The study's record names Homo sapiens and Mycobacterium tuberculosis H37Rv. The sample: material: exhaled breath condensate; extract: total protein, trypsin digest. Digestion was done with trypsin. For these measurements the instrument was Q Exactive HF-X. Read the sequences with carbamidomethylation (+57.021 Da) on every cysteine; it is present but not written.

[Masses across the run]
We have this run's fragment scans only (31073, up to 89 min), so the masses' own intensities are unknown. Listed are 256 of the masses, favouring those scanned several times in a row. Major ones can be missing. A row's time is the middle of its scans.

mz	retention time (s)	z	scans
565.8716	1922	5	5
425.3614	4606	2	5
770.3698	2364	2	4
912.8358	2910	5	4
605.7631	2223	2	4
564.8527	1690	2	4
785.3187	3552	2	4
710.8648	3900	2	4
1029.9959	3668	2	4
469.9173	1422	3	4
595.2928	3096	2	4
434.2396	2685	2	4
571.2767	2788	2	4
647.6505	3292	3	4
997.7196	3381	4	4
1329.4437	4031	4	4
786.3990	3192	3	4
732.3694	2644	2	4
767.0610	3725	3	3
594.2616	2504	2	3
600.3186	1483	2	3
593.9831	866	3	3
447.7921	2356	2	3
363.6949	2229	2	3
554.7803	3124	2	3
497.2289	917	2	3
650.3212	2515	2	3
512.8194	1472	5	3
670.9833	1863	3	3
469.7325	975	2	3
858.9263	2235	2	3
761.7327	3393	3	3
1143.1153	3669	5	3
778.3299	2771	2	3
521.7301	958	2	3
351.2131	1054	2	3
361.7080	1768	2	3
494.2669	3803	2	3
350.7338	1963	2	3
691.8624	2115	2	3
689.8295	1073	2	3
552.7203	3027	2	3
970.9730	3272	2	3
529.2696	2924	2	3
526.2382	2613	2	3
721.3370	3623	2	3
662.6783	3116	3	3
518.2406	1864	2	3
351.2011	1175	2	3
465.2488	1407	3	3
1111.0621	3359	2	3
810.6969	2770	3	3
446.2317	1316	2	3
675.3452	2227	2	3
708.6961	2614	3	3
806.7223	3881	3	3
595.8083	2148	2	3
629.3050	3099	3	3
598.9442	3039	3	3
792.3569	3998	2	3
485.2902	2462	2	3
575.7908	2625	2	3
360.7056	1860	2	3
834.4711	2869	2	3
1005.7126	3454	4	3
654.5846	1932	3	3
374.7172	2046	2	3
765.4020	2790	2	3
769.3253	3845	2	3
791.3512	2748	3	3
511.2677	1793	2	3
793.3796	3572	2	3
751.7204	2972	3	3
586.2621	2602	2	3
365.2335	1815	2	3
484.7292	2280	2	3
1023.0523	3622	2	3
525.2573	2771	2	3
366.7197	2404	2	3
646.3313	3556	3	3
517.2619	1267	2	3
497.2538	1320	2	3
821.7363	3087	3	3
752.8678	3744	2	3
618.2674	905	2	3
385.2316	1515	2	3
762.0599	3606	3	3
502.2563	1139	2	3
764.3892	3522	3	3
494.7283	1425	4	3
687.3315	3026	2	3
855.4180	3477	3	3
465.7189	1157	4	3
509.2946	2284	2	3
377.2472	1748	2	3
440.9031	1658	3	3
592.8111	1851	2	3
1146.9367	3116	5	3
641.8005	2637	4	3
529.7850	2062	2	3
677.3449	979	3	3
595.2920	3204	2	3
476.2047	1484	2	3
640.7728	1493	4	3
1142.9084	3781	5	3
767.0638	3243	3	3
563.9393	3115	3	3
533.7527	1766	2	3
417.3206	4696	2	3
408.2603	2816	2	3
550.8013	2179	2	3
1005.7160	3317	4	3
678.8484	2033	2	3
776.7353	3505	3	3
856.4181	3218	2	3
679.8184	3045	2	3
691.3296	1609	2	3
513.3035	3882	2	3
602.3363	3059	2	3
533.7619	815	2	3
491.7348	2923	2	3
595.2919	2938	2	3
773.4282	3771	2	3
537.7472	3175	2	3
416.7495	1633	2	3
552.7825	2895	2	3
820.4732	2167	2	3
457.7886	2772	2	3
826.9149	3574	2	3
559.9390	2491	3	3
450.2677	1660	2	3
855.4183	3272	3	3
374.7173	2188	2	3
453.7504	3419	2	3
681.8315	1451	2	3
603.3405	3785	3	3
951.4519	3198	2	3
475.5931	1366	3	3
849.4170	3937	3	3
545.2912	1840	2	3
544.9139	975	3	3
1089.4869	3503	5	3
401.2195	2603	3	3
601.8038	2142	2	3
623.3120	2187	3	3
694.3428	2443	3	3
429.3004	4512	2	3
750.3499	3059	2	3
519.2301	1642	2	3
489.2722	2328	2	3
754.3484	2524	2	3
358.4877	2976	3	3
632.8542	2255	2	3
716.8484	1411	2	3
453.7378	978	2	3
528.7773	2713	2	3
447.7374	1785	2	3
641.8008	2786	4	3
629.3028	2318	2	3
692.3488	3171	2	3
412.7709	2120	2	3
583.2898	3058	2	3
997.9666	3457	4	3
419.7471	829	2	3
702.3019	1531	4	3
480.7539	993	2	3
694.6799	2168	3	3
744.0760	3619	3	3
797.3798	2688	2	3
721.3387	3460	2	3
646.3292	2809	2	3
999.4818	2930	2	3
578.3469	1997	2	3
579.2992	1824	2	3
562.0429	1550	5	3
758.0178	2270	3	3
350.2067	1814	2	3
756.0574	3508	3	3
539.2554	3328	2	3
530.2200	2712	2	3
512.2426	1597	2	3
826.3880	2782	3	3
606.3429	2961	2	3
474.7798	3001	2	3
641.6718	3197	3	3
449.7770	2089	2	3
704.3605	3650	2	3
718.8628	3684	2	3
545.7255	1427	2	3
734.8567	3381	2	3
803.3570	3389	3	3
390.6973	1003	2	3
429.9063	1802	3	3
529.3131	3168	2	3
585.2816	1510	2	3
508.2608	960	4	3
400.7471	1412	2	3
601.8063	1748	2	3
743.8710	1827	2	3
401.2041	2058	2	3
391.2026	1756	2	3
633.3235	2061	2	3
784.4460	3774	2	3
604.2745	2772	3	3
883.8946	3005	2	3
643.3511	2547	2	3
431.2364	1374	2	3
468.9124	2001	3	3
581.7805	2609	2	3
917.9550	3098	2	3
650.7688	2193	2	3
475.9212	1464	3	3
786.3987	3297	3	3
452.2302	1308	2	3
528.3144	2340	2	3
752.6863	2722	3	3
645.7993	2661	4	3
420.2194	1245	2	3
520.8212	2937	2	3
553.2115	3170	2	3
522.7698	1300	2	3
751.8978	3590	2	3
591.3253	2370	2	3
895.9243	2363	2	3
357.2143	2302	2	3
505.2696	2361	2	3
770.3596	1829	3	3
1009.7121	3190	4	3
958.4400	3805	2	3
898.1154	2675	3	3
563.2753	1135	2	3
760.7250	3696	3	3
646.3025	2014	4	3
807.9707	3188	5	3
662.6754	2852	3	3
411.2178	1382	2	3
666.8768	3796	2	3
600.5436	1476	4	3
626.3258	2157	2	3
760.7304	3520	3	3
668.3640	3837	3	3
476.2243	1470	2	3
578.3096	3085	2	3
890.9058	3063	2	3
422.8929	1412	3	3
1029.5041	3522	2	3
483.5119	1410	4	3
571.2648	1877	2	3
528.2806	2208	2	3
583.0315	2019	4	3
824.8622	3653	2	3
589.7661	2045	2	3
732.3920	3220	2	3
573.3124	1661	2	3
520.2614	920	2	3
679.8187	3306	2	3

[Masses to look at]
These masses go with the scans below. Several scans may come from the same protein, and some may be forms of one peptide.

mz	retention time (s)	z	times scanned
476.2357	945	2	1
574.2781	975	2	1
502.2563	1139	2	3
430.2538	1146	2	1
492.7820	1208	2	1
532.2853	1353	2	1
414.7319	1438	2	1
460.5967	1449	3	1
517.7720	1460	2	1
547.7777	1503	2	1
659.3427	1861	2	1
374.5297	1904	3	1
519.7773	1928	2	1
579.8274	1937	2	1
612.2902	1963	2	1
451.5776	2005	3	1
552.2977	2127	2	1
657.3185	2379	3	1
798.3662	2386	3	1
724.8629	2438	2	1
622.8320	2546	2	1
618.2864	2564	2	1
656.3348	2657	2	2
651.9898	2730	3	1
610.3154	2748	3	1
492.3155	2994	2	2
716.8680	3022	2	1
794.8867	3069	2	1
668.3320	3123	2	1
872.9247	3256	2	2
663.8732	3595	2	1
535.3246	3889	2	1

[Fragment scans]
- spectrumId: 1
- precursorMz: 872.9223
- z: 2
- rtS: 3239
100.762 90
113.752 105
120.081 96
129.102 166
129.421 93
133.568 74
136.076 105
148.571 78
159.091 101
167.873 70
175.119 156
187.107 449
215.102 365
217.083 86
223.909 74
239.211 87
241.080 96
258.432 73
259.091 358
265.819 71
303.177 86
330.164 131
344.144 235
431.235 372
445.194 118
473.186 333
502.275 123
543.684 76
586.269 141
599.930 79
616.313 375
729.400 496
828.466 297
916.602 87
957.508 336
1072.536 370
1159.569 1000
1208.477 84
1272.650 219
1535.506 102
Fragment ions: 175.12 y1+; 187.11 a2+; 215.10 b2+; 241.08 EE-H2O internal; 259.09 EE internal; 303.18 y2+; 330.16 ELS internal; 344.14 b3+; 431.24 y4+; 445.19 a4+; 473.19 b4+; 502.28 y5+; 586.27 b5+; 616.31 y6+; 729.40 y7+; 828.47 y8+; 957.51 y9+; 1072.54 y10+; 1159.57 y11+; 1272.65 y12+
First choice: DVEELSDEVLNAGAQR
Match confidence: 99%
Runners-up: none close
Source protein: Conserved protein (Rv2694c, O07196, Mycobacterium tuberculosis)

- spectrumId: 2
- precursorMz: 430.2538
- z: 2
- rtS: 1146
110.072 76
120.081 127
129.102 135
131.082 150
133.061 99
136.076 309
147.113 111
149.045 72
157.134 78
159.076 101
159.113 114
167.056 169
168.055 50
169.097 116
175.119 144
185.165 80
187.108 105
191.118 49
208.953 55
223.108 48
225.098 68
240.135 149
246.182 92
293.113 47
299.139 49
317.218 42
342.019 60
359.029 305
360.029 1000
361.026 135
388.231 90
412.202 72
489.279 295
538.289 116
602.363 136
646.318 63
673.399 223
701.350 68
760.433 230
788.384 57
Fragment ions: 159.11 a2+; 169.10 b2-H2O+; 175.12 y1+; 187.11 b2+; 240.14 b3-H2O+; 388.23 y4+; 489.28 y5+; 602.36 y6+; 673.40 y7+; 760.43 y8+
First choice: VSALTAAAR
Match confidence: 99%
Runners-up: none close
Source protein: NADH-quinone oxidoreductase subunit L (nuoL, P9WIW1, Mycobacterium tuberculosis)

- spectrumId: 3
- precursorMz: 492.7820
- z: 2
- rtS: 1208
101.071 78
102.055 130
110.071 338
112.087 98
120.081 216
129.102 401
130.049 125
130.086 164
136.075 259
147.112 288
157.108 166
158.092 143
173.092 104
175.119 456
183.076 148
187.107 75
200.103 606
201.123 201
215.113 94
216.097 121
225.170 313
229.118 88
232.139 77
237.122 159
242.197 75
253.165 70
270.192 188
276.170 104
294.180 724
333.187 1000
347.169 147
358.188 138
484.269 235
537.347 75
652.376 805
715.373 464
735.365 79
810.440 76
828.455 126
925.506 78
Fragment ions: 112.09 Imm-R-NH3; 157.11 y1-H2O+; 158.09 y1-NH3+; 175.12 y1+; 201.12 ID-CO internal; 215.11 y2-NH3+; 216.10 y4-NH3++; 229.12 ID internal; 232.14 y2+; 242.20 a2+; 253.17 b2-NH3+; 270.19 b2+; 333.19 y3+; 358.19 y7++; 484.27 parent-NH3++; 537.35 b5+; 652.38 b6+; 715.37 y7+; 810.44 b8+; 828.46 y8+
First choice: RIPGIDTGR
Match confidence: 99%
Runners-up: none close
Source protein: Conserved protein (Rv2694c, O07196, Mycobacterium tuberculosis)

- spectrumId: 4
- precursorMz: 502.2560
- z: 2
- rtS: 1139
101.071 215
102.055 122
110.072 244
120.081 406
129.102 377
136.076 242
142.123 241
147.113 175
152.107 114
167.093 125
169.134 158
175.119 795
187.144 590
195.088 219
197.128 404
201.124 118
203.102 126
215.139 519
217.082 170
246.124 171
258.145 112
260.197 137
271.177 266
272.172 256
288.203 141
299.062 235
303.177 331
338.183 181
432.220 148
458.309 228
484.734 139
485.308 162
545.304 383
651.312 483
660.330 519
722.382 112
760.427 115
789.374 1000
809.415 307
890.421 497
Fragment ions: 101.07 Imm-Q; 102.06 Imm-E; 175.12 y1+; 187.14 a2+; 197.13 b2-H2O+; 215.14 b2+; 303.18 y2+; 432.22 y3+; 545.30 y4+; 660.33 y5+; 789.37 y6+; 890.42 y7+
First choice: LTEDLEQR
Match confidence: 99%
Runners-up: none close
Source protein: Conserved protein (Rv2694c, O07196, Mycobacterium tuberculosis)

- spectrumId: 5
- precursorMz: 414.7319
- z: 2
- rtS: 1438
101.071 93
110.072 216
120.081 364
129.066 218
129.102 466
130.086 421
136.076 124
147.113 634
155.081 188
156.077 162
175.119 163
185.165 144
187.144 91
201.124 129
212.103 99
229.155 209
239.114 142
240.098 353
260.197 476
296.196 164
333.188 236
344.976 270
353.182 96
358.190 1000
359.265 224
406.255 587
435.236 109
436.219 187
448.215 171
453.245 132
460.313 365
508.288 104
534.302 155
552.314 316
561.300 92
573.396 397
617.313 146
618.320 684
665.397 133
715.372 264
Against scan 3, this peptide measures about 156.10 Da lighter. The peaks in common include that scan's y1+, y3+, y7+ and y7++.
Fragment ions: 175.12 y1+; 333.19 y3+; 358.19 y7++; 448.22 y4+; 561.30 y5+; 618.32 y6+; 715.37 y7+
First choice: IPGIDTGR
Match confidence: 99%
Runners-up: none close
Source protein: Conserved protein (Rv2694c, O07196, Mycobacterium tuberculosis)

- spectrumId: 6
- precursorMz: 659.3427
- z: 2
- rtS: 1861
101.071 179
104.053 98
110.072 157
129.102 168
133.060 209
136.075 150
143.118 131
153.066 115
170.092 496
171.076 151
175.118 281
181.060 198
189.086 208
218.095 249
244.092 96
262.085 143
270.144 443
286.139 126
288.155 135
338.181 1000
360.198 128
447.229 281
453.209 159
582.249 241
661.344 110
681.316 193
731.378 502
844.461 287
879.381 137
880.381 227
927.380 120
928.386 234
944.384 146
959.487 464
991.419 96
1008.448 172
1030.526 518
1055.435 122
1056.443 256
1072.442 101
Fragment ions: 101.07 Imm-Q; 171.08 b2-H2O+; 175.12 y1+; 189.09 b2+; 270.14 b3-H2O+; 286.14 VAD internal; 288.16 b3+; 360.20 y3+; 447.23 y4+; 731.38 y7+; 844.46 y8+; 959.49 y9+; 1030.53 y10+
First choice: STVADLANVSGQR
Match confidence: 99%
Runners-up: none close
Source protein: Probable cytosol aminopeptidase (pepA, P9WHT3, Mycobacterium tuberculosis)

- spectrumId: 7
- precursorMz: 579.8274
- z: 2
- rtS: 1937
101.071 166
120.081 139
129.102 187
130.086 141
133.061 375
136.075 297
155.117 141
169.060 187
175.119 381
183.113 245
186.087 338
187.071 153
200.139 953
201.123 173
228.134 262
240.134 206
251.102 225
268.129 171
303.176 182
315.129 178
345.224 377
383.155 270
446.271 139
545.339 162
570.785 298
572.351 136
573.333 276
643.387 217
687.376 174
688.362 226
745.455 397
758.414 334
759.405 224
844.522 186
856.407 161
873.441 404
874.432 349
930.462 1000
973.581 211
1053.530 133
Fragment ions: 101.07 Imm-Q; 169.06 b2-NH3+; 175.12 y1+; 186.09 b2+; 315.13 b3+; 446.27 y4+; 545.34 y5+; 745.46 y7+; 844.52 y8+
First choice: GQEVTVVGTLR
Match confidence: 99%
Runners-up: none close
Source protein: Conserved protein (Rv2694c, O07196, Mycobacterium tuberculosis)

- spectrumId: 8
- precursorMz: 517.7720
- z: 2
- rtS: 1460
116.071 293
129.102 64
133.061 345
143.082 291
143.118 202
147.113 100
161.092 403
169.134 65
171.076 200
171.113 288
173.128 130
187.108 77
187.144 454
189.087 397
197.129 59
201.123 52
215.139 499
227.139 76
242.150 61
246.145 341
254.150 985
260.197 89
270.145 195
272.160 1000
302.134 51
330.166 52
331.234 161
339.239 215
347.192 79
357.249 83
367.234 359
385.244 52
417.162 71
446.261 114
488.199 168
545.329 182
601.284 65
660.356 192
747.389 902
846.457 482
Fragment ions: 129.10 y1-H2O+; 147.11 y1+; 161.09 a2+; 171.08 b2-H2O+; 189.09 b2+; 260.20 y2+; 270.15 b3-H2O+; 302.13 VSD internal; 331.23 y3+; 417.16 SDVD internal; 446.26 y4+; 545.33 y5+; 660.36 y6+; 747.39 y7+; 846.46 y8+
First choice: STVSDVDALK
Match confidence: 99%
Runners-up: none close
Source protein: Possible secreted protein (Rv0398c, P95206, Mycobacterium tuberculosis)

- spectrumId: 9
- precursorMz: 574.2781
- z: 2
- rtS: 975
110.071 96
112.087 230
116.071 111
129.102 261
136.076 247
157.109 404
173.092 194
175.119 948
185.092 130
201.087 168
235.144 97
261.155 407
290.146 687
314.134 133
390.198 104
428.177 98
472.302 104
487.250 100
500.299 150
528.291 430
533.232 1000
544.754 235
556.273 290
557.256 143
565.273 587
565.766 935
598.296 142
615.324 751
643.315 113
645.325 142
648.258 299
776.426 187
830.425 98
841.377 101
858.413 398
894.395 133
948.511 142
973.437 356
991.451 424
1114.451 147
Fragment ions: 112.09 Imm-R-NH3; 157.11 y1-H2O+; 175.12 y1+; 290.15 y2+; 472.30 a4+; 500.30 b4+; 533.23 y5+; 565.27 parent-H2O++; 565.77 parent-NH3++; 598.30 b5-NH3+; 615.32 b5+; 648.26 y6+; 841.38 b8-NH3+; 858.41 b8+; 894.40 y8+; 973.44 b9+; 991.45 y9+
First choice: RPFVN(+0.98)GGEDR
Match confidence: 99%
Runners-up: none close
Source protein: Haloalkane dehalogenase 3 (dhaA, P9WMR9, Mycobacterium tuberculosis)

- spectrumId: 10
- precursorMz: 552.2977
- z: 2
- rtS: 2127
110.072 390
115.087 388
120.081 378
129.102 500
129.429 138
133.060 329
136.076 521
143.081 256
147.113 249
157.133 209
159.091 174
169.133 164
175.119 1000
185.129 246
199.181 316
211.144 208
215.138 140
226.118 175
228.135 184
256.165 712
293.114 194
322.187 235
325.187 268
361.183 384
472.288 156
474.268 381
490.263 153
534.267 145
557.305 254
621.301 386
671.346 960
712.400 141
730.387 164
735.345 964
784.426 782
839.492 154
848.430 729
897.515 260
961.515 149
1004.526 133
Fragment ions: 115.09 a2+; 143.08 b2+; 175.12 y1+; 256.17 b3+; 361.18 y3+; 474.27 y4+; 557.31 y5-CH4SO+; 621.30 y5+; 671.35 y6-CH4SO+; 735.35 y6+; 784.43 y7-CH4SO+; 848.43 y7+; 897.52 y8-CH4SO+; 961.52 y8+
First choice: AAILNM(+15.99)IADR
Match confidence: 99%
Runners-up: none close
Source protein: Probable aldehyde dehydrogenase (Rv0458, P9WNY1, Mycobacterium tuberculosis)

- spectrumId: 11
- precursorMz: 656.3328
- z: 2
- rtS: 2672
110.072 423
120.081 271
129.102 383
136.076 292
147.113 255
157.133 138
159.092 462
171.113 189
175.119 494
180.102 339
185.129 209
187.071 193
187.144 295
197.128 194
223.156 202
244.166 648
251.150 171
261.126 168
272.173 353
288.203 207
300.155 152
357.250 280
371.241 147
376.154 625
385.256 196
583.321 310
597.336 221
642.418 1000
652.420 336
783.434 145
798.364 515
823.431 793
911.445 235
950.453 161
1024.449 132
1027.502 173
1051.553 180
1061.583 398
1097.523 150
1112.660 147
Fragment ions: 175.12 y1+; 197.13 b2-CH4SO+; 261.13 b2+; 272.17 y2+; 376.15 b3+; 385.26 y3+; 597.34 y5+; 823.43 y7+
First choice: LM(+15.99)DLPEPDLPR
Match confidence: 95%
Runners-up: none close
Source protein: Bifunctional aminodeoxychorismate lyase / D-amino acid transaminase (Rv0812, Q79FW0, Mycobacterium tuberculosis)

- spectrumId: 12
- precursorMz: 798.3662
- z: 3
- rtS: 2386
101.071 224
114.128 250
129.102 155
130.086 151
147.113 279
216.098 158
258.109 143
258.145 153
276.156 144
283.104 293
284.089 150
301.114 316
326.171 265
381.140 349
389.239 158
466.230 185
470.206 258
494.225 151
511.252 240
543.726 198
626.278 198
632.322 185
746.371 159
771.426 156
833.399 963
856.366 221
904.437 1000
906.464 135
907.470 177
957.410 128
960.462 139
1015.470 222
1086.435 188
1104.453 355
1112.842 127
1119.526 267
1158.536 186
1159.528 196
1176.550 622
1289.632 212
Fragment ions: 101.07 a1+; 129.10 y1-H2O+; 130.09 y1-NH3+; 147.11 y1+; 216.10 SQ internal; 258.15 y2-H2O+; 276.16 y2+; 283.10 b3-H2O+; 284.09 b3-NH3+; 301.11 b3+; 326.17 DPL internal; 381.14 b4-NH3+; 389.24 y3+; 494.23 b5-NH3+; 511.25 b5+; 626.28 b6+; 632.32 y5+; 746.37 y6+; 833.40 y7+; 856.37 b8+; 904.44 y8+; 957.41 b9+; 1015.47 y9-NH3+; 1086.44 b10-H2O+; 1104.45 b10+; 1119.53 y10+; 1158.54 y11-H2O+; 1159.53 y11-NH3+; 1176.55 y11+; 1289.63 y12+
First choice: QGDPLDTETM(+15.99)LGSQASNDQLEK
Match confidence: 99%
Runners-up: none close
Source protein: Probable aldehyde dehydrogenase (Rv0458, P9WNY1, Mycobacterium tuberculosis)

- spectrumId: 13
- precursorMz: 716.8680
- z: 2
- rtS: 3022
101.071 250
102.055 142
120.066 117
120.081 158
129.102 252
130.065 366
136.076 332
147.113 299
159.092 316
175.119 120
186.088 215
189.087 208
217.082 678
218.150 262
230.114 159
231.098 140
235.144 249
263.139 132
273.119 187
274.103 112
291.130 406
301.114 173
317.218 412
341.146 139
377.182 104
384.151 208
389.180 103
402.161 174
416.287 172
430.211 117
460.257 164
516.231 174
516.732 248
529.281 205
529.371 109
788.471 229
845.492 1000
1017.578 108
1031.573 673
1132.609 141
Fragment ions: 101.07 Imm-Q; 129.10 y1-H2O+; 147.11 y1+; 159.09 Imm-W; 186.09 GQ internal; 189.09 a2+; 217.08 b2+; 218.15 y2+; 274.10 b3+; 301.11 DGQ internal; 317.22 y3+; 384.15 b4-H2O+; 402.16 b4+; 416.29 y4+; 529.37 y5+; 788.47 y8+; 845.49 y9+; 1031.57 y10+
First choice: TDGQWGGAMLVVAK
Match confidence: 99%
Runners-up: none close
Source protein: Possible secreted protein (Rv0398c, P95206, Mycobacterium tuberculosis)

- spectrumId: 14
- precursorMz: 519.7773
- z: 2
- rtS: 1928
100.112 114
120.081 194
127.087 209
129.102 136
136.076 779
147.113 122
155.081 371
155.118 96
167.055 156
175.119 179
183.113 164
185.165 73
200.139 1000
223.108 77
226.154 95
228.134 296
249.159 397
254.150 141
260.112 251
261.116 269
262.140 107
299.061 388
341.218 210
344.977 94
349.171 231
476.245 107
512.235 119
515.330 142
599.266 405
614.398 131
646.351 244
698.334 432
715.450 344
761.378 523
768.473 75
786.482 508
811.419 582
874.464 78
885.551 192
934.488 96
Fragment ions: 129.10 y1-H2O+; 136.08 Imm-Y; 147.11 y1+; 200.14 a2+; 228.13 b2+; 262.14 y2+; 341.22 b3+; 349.17 y3+; 512.24 y4+; 599.27 y5+; 698.33 y6+; 811.42 y7+
First choice: NLLVSYSDK
Match confidence: 99%
Runners-up: none close
Source protein: Probable aldehyde dehydrogenase (Rv0458, P9WNY1, Mycobacterium tuberculosis)
Probable co-eluting peptide: GPVATVLVQR (2+, m/z 520.32): 155.08 b2+; 175.12 y1+; 254.15 b3+; 515.33 y4+; 614.40 y5+; 715.45 y6+; 786.48 y7+; 885.55 y8+

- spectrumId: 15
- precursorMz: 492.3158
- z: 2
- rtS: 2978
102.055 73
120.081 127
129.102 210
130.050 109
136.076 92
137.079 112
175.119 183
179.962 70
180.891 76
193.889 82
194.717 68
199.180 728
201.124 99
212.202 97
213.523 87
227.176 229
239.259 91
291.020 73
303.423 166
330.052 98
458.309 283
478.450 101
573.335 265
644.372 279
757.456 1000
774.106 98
Fragment ions: 175.12 y1+; 199.18 a2+; 227.18 b2+; 458.31 y4+; 573.34 y5+; 644.37 y6+; 757.46 y7+
First choice: LILADAIVR
Match confidence: 95%
Runners-up: none close
Source protein: Probable cytosol aminopeptidase (pepA, P9WHT3, Mycobacterium tuberculosis)

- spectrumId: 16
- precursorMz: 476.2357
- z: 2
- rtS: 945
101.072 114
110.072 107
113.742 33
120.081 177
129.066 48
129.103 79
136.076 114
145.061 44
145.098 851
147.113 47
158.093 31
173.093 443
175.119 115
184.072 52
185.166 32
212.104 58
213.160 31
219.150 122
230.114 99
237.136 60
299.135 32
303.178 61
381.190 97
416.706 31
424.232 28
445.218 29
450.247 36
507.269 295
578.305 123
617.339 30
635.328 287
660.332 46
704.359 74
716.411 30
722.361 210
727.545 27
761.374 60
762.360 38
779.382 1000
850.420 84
Fragment ions: 101.07 AG-CO internal; 120.08 Imm-F; 129.07 AG internal; 145.06 GS internal; 145.10 a2+; 158.09 y1-NH3+; 173.09 b2+; 175.12 y1+; 212.10 b3-H2O+; 230.11 b3+; 299.14 b4-H2O+; 303.18 y3+; 381.19 y9-H2O++; 416.71 y10-H2O++; 450.25 y4+; 507.27 y5+; 578.31 y6+; 635.33 y7+; 722.36 y8+; 761.37 y9-H2O+; 762.36 y9-NH3+; 779.38 y9+; 850.42 y10+
First choice: TAGSGAGFGAR
Match confidence: 99%
Runners-up: none close
Source protein: Possible secreted protein (Rv0398c, P95206, Mycobacterium tuberculosis)

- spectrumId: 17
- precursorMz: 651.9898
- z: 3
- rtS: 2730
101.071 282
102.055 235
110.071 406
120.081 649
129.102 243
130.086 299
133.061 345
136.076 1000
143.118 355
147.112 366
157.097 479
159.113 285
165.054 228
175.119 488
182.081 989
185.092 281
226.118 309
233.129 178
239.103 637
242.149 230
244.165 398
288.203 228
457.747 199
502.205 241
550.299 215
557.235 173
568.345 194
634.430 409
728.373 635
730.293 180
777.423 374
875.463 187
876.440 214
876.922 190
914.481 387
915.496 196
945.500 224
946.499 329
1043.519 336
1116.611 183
Fragment ions: 101.07 Imm-Q; 102.06 Imm-E; 110.07 Imm-H; 120.08 Imm-F; 157.10 a2+; 175.12 y1+; 185.09 b2+; 457.75 y7++; 550.30 y4+; 728.37 y12++; 777.42 y6+; 876.44 y15-H2O++; 876.92 y15-NH3++; 914.48 y7+; 1043.52 y8+
First choice: SPQGEPMALEHNIFVER
Match confidence: 90%
Runners-up: none close
Source protein: Haloalkane dehalogenase 3 (dhaA, P9WMR9, Mycobacterium tuberculosis)

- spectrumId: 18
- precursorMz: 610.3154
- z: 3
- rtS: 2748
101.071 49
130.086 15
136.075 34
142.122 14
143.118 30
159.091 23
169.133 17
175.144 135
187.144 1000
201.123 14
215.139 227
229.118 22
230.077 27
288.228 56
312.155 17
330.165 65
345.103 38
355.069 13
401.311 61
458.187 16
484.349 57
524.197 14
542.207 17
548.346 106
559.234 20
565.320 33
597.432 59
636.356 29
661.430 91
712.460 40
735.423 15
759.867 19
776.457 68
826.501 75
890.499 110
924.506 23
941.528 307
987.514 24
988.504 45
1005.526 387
Fragment ions: 101.07 Imm-Q; 136.08 Imm-Y; 159.09 Imm-W; 565.32 y5+; 636.36 y6+; 735.42 y7+
First choice: YQNFIGGQWVAPVHGR
Match confidence: 60%
Runners-up: none close
Source protein: Probable aldehyde dehydrogenase (Rv0458, P9WNY1, Mycobacterium tuberculosis), if the peptide is right

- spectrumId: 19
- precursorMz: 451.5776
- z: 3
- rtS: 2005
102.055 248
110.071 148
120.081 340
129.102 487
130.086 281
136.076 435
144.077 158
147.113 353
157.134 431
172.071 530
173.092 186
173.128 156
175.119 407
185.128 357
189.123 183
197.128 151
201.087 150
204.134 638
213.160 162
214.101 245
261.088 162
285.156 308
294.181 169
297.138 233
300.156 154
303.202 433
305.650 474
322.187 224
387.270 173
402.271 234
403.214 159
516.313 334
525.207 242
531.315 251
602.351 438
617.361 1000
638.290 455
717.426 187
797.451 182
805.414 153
Fragment ions: 102.06 Imm-E; 110.07 Imm-H; 129.10 y1-H2O+; 130.09 y1-NH3+; 147.11 y1+; 204.13 y2+; 300.16 AEV internal; 303.20 y3+; 402.27 y4+; 525.21 b5+; 531.32 y5+; 602.35 y6+; 638.29 b6+
First choice: GSNHELLAEVVGK
Match confidence: 99%
Runners-up: none close
Source protein: Phosphoribosyl isomerase A (priA, P9WMM5, Mycobacterium tuberculosis)

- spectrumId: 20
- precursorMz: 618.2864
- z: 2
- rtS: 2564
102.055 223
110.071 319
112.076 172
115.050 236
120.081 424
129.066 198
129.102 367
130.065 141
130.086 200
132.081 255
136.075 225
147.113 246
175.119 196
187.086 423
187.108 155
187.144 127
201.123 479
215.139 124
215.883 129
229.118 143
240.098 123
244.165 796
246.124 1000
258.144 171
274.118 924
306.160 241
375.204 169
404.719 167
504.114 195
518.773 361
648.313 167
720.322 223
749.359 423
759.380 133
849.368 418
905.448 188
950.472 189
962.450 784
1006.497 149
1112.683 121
Fragment ions: 102.06 Imm-E; 129.10 y1-H2O+; 130.09 y1-NH3+; 147.11 y1+; 244.17 y2+; 246.12 a2+; 274.12 b2+; 375.20 y3+; 720.32 y6+; 849.37 y7+; 962.45 y8+
First choice: SWLEETDMPK
Match confidence: 99%
Runners-up: none close
Source protein: Haloalkane dehalogenase 3 (dhaA, P9WMR9, Mycobacterium tuberculosis)

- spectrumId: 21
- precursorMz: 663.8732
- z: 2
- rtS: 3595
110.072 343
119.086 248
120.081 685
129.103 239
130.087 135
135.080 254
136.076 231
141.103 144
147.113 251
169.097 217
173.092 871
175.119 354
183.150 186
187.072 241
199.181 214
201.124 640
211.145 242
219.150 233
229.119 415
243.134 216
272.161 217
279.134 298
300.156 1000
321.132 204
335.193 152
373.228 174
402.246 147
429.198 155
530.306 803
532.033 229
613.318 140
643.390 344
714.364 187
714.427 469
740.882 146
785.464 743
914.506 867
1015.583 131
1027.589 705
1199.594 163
Fragment ions: 175.12 y1+; 187.07 b2+; 243.13 IE internal; 272.16 a3+; 300.16 b3+; 402.25 y4+; 530.31 y6+; 613.32 b6+; 643.39 y7+; 714.43 y8+; 785.46 y9+; 914.51 y10+; 1027.59 y11+
First choice: DAIIEAALGAGGIR
Match confidence: 99%
Runners-up: none close
Source protein: NADH-quinone oxidoreductase subunit L (nuoL, P9WIW1, Mycobacterium tuberculosis)

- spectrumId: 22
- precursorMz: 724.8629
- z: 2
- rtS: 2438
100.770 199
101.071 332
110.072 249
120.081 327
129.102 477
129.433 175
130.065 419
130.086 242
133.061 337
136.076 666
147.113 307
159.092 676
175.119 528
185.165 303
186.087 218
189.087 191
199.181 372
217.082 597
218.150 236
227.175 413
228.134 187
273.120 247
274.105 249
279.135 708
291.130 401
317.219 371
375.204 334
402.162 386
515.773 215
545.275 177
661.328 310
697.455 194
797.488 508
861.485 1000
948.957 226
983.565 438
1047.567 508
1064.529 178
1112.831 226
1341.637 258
Relative to scan 13, the neutral mass is about 15.99 Da heavier. Shared peaks include scan 13's b2+, b3+, b4+, y1+, y2+ and y3+. Shifted by that mass: scan 13's y9+ to 861.49, y10+ to 1047.57.
Fragment ions: 101.07 Imm-Q; 129.10 y1-H2O+; 130.09 y1-NH3+; 147.11 y1+; 159.09 Imm-W; 186.09 GGA internal; 189.09 a2+; 217.08 b2+; 218.15 y2+; 274.11 b3+; 317.22 y3+; 402.16 b4+; 515.77 y10-NH3++; 797.49 y9-CH4SO+; 861.49 y9+; 983.57 y10-CH4SO+; 1047.57 y10+
First choice: TDGQWGGAM(+15.99)LVVAK
Match confidence: 99%
Runners-up: none close
Source protein: Possible secreted protein (Rv0398c, P95206, Mycobacterium tuberculosis)

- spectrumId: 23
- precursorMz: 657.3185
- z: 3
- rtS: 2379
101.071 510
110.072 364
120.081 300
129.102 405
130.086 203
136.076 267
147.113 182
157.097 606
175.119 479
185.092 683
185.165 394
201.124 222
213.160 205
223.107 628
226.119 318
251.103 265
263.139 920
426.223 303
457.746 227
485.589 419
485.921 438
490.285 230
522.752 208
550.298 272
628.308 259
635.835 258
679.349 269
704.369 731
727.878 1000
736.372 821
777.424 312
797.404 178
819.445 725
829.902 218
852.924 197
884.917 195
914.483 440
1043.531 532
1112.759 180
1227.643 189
Against scan 17, the neutral mass is about 15.99 Da heavier. The peaks in common include scan 17's b2+, y1+, y4+, y6+, y7+, y7++ and y8+. Shifted by that mass, divided by the ion's charge: scan 17's y12++ to 736.37.
Fragment ions: 101.07 Imm-Q; 110.07 Imm-H; 120.08 Imm-F; 157.10 a2+; 175.12 y1+; 185.09 b2+; 457.75 y7++; 550.30 y4+; 628.31 y16+++; 704.37 y12-CH4SO++; 736.37 y12++; 777.42 y6+; 884.92 y15-NH3++; 914.48 y7+; 1043.53 y8+; 1227.64 y10+
First choice: SPQGEPM(+15.99)ALEHNIFVER
Match confidence: 99%
Runners-up: none close
Source protein: Haloalkane dehalogenase 3 (dhaA, P9WMR9, Mycobacterium tuberculosis)

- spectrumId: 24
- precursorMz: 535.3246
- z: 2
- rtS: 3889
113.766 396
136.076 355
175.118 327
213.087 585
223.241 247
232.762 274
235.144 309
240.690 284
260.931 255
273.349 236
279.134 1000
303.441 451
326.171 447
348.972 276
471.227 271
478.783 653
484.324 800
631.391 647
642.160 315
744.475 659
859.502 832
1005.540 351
Fragment ions: 175.12 y1+; 213.09 PD internal; 326.17 b3+; 478.78 y8++; 484.32 y4+; 631.39 y5+; 744.48 y6+; 859.50 y7+
First choice: IPDLFPVLR
Match confidence: 99%
Runners-up: none close
Source protein: Uncharacterized protein Rv2008c (Rv2008c, P9WLM9, Mycobacterium tuberculosis)

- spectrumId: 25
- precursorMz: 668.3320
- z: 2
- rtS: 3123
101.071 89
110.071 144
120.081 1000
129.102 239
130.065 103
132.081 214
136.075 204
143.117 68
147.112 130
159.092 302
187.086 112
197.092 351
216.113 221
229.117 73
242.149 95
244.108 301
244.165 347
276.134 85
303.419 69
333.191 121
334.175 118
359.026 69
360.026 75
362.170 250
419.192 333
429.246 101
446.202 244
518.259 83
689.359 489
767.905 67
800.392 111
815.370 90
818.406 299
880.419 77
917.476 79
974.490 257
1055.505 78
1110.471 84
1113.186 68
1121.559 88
Fragment ions: 101.07 Imm-Q; 120.08 Imm-F; 129.10 y1-H2O+; 136.08 Imm-Y; 147.11 y1+; 197.09 b2-H2O+; 229.12 VE internal; 244.17 y2+; 276.13 AFG internal; 334.18 a3+; 362.17 b3+; 419.19 b4+; 429.25 y4+; 446.20 PYGQ internal; 518.26 b5+; 689.36 y6+; 800.39 y7-H2O+; 818.41 y7+; 917.48 y8+; 974.49 y9+; 1121.56 y10+
First choice: (+42.01)-TAFGVEPYGQPK
Match confidence: 99%
Runners-up: none close
Source protein: Haloalkane dehalogenase 3 (dhaA, P9WMR9, Mycobacterium tuberculosis)

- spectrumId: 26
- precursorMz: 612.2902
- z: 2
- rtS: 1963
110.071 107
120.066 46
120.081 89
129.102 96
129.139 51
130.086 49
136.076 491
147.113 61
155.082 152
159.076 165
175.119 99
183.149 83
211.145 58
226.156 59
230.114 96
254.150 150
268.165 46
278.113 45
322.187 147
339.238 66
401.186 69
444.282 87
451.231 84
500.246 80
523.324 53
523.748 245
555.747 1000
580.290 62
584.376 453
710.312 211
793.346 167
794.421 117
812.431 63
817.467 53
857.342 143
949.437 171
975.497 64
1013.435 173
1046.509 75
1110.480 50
Fragment ions: 120.08 Imm-F; 175.12 y1+; 183.15 a2+; 211.15 b2+; 254.15 PGV internal; 268.17 b3+; 322.19 y2+; 401.19 PGVM(+15.99) internal; 451.23 y3+; 523.75 y10-CH4SO++; 555.75 y10++; 580.29 parent-CH4SO++; 710.31 y6+; 793.35 y7-CH4SO+; 857.34 y7+; 949.44 y9-CH4SO+; 1013.44 y9+; 1110.48 y10+
First choice: IPGVM(+15.99)GSDEFR
Match confidence: 99%
Runners-up: none close
Source protein: Probable cytosol aminopeptidase (pepA, P9WHT3, Mycobacterium tuberculosis)

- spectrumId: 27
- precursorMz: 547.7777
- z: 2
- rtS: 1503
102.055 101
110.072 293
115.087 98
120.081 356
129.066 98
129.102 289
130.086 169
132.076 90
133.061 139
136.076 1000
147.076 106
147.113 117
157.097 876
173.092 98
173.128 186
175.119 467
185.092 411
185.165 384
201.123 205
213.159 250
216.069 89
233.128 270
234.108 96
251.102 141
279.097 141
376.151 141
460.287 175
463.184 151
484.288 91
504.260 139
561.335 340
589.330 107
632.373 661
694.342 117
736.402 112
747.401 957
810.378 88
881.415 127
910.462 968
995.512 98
Fragment ions: 136.08 Imm-Y; 157.10 a2+; 173.09 AT internal; 175.12 y1+; 185.09 b2+; 251.10 YD-CO internal; 279.10 YD internal; 376.15 PYD internal; 460.29 y4+; 463.18 b4+; 504.26 y9++; 561.34 y5+; 632.37 y6+; 747.40 y7+; 910.46 y8+
First choice: SPYDATLTAR
Match confidence: 99%
Runners-up: none close
Source protein: Glutamyl-tRNA(Gln) amidotransferase subunit A (gatA, P9WQA1, Mycobacterium tuberculosis)

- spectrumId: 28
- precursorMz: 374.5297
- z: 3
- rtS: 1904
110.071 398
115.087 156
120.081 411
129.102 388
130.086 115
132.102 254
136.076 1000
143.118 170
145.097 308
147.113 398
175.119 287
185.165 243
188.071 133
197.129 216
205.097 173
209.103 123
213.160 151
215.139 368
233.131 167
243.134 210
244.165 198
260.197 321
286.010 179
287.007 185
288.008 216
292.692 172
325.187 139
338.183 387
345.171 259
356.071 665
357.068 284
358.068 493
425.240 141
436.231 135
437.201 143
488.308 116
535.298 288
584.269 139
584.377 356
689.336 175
Fragment ions: 110.07 Imm-H; 120.08 Imm-F; 136.08 Imm-Y; 145.10 a2+; 175.12 y1+; 338.18 y2+; 345.17 y5++; 689.34 y5+
First choice: TAFLHVDYR
Match confidence: 65%
Runners-up: GMRSAARM(+15.99)PK at M+1, probability 10%
Source protein: Acyl-coenzyme A thioesterase THEM4 (Rv0356c, O06307, Mycobacterium tuberculosis), if the peptide is right

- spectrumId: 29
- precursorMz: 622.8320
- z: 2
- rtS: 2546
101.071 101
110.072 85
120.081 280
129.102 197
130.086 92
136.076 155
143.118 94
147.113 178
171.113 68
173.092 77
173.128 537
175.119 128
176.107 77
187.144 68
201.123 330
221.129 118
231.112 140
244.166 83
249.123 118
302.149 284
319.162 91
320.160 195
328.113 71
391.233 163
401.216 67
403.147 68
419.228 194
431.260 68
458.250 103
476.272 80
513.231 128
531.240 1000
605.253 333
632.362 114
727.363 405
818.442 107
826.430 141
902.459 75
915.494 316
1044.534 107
Fragment ions: 129.10 y1-H2O+; 130.09 y1-NH3+; 147.11 y1+; 173.13 a2+; 201.12 b2+; 458.25 y8++; 476.27 y4+; 632.36 y6+; 818.44 y7+; 915.49 y8+; 1044.53 y9+
First choice: TVEPWGVVTEK
Match confidence: 99%
Runners-up: none close
Source protein: Protein PafB (pafB, P9WIM1, Mycobacterium tuberculosis)

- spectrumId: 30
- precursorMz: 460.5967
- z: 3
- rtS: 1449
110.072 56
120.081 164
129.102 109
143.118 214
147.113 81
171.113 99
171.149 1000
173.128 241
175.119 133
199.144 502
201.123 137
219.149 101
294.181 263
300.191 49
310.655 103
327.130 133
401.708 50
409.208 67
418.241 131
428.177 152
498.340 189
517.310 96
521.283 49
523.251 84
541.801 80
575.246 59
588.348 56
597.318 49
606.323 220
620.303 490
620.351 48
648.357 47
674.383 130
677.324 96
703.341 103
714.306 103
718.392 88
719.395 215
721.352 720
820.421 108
Fragment ions: 110.07 Imm-H; 175.12 y1+; 418.24 y4+; 517.31 y5+; 521.28 b6+; 588.35 y6+; 620.35 b7+
First choice: ALHGAAVATAVATAR
Match confidence: 90%
Runners-up: none close
Source protein: Probable cytosol aminopeptidase (pepA, P9WHT3, Mycobacterium tuberculosis)

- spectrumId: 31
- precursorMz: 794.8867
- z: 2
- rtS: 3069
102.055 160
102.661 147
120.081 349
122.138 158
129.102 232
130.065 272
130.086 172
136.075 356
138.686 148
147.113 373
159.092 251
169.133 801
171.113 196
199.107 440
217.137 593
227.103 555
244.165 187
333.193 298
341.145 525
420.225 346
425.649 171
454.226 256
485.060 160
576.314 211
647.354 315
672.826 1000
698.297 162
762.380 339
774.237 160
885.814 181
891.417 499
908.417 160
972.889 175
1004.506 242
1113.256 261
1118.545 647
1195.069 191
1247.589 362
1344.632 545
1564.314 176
Fragment ions: 102.06 Imm-E; 129.10 y1-H2O+; 130.09 y1-NH3+; 147.11 y1+; 159.09 Imm-W; 199.11 PE-CO internal; 217.14 a2+; 227.10 PE internal; 333.19 y2+; 341.15 PEN internal; 420.23 y3+; 576.31 y5+; 647.35 y6+; 672.83 y12++; 698.30 PENLED internal; 762.38 y7+; 891.42 y8+; 1004.51 y9+; 1118.55 y10+; 1247.59 y11+
First choice: IMPENLEDAGVSWK
Match confidence: 99%
Runners-up: none close
Source protein: Phospholipase C A (plcA, P9WIB5, Mycobacterium tuberculosis) (or a close relative)

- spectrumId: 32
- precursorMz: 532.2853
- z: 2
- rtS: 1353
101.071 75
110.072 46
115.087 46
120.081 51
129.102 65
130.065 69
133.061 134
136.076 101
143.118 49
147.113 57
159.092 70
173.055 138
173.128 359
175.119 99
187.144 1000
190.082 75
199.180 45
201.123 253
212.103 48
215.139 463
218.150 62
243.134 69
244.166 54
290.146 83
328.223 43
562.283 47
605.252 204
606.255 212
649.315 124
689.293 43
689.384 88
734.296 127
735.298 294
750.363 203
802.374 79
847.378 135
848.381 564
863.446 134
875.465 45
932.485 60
Fragment ions: 129.10 y1-H2O+; 147.11 y1+; 173.13 a2+; 201.12 b2+; 218.15 y2+; 328.22 LLT internal; 562.28 y6+; 649.32 y7+; 750.36 y8+; 863.45 y9+
First choice: SLLTSGATDAK
Match confidence: 99%
Runners-up: none close
Source protein: Uncharacterized protein Rv2229c (Rv2229c, P9WLH3, Mycobacterium tuberculosis)

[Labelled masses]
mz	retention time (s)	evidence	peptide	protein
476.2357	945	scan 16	TAGSGAGFGAR	Possible secreted protein (P95206)
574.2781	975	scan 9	RPFVN(+0.98)GGEDR	dhaA
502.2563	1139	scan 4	LTEDLEQR	Conserved protein (O07196)
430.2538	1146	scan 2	VSALTAAAR	nuoL
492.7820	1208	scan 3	RIPGIDTGR	Conserved protein (O07196)
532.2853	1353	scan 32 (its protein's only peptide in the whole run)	SLLTSGATDAK	Rv2229c (rests on one peptide)
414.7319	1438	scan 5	IPGIDTGR	Conserved protein (O07196)
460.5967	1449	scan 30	ALHGAAVATAVATAR	pepA
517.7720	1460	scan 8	STVSDVDALK	Possible secreted protein (P95206)
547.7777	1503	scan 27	SPYDATLTAR	gatA
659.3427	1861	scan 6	STVADLANVSGQR	pepA
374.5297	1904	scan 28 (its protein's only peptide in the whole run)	TAFLHVDYR (uncertain)	Acyl-coenzyme A thioesterase THEM4 (O06307), if the peptide is right (rests on one peptide)
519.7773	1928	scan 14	NLLVSYSDK	Rv0458
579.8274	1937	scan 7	GQEVTVVGTLR	Conserved protein (O07196)
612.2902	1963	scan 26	IPGVM(+15.99)GSDEFR	pepA
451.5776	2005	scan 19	GSNHELLAEVVGK	priA
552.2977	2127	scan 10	AAILNM(+15.99)IADR	Rv0458
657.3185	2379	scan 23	SPQGEPM(+15.99)ALEHNIFVER	dhaA
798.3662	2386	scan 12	QGDPLDTETM(+15.99)LGSQASNDQLEK	Rv0458
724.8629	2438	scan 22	TDGQWGGAM(+15.99)LVVAK	Possible secreted protein (P95206)
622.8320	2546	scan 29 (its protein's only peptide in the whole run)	TVEPWGVVTEK	pafB (rests on one peptide)
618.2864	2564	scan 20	SWLEETDMPK	dhaA
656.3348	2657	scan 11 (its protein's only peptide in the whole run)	LM(+15.99)DLPEPDLPR	Rv0812 (rests on one peptide)
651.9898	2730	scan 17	SPQGEPMALEHNIFVER	dhaA
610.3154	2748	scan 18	YQNFIGGQWVAPVHGR (uncertain)	Rv0458, if the peptide is right
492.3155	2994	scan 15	LILADAIVR	pepA
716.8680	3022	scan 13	TDGQWGGAMLVVAK	Possible secreted protein (P95206)
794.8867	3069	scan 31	IMPENLEDAGVSWK	plcA (or a close relative)
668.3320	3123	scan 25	(+42.01)-TAFGVEPYGQPK	dhaA
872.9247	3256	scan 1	DVEELSDEVLNAGAQR	Conserved protein (O07196)
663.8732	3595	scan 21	DAIIEAALGAGGIR	nuoL
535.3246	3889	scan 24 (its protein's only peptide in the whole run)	IPDLFPVLR	Rv2008c (rests on one peptide)

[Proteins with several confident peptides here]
- Scans 1, 3, 4, 5 and 7: 5 peptides of Conserved protein (Rv2694c, O07196, Mycobacterium tuberculosis). These scans cover residues 14-37, 44-54 and 87-95 of its 122 residues.
- Scans 2 and 21: 2 peptides of NADH-quinone oxidoreductase subunit L (nuoL, P9WIW1, Mycobacterium tuberculosis). These scans cover residues 405-418 and 543-551 of its 633 residues.
- Scans 6, 15, 26 and 30: 4 peptides of Probable cytosol aminopeptidase (pepA, P9WHT3, Mycobacterium tuberculosis). These scans cover residues 181-195, 366-374, 401-411 and 440-452 of its 515 residues.
- Scans 8, 13, 16 and 22: 3 peptides of Possible secreted protein (Rv0398c, P95206, Mycobacterium tuberculosis). These scans cover residues 109-119 and 124-147 of its 213 residues.
- Scans 9, 17, 20, 23 and 25: 4 peptides of Haloalkane dehalogenase 3 (dhaA, P9WMR9, Mycobacterium tuberculosis). These scans cover residues 2-13, 157-173, 193-202 and 230-239 of its 300 residues.
- Scans 10, 12 and 14: 3 peptides of Probable aldehyde dehydrogenase (Rv0458, P9WNY1, Mycobacterium tuberculosis). These scans cover residues 82-91, 331-352 and 494-502 of its 507 residues. Scan 18 may belong here too.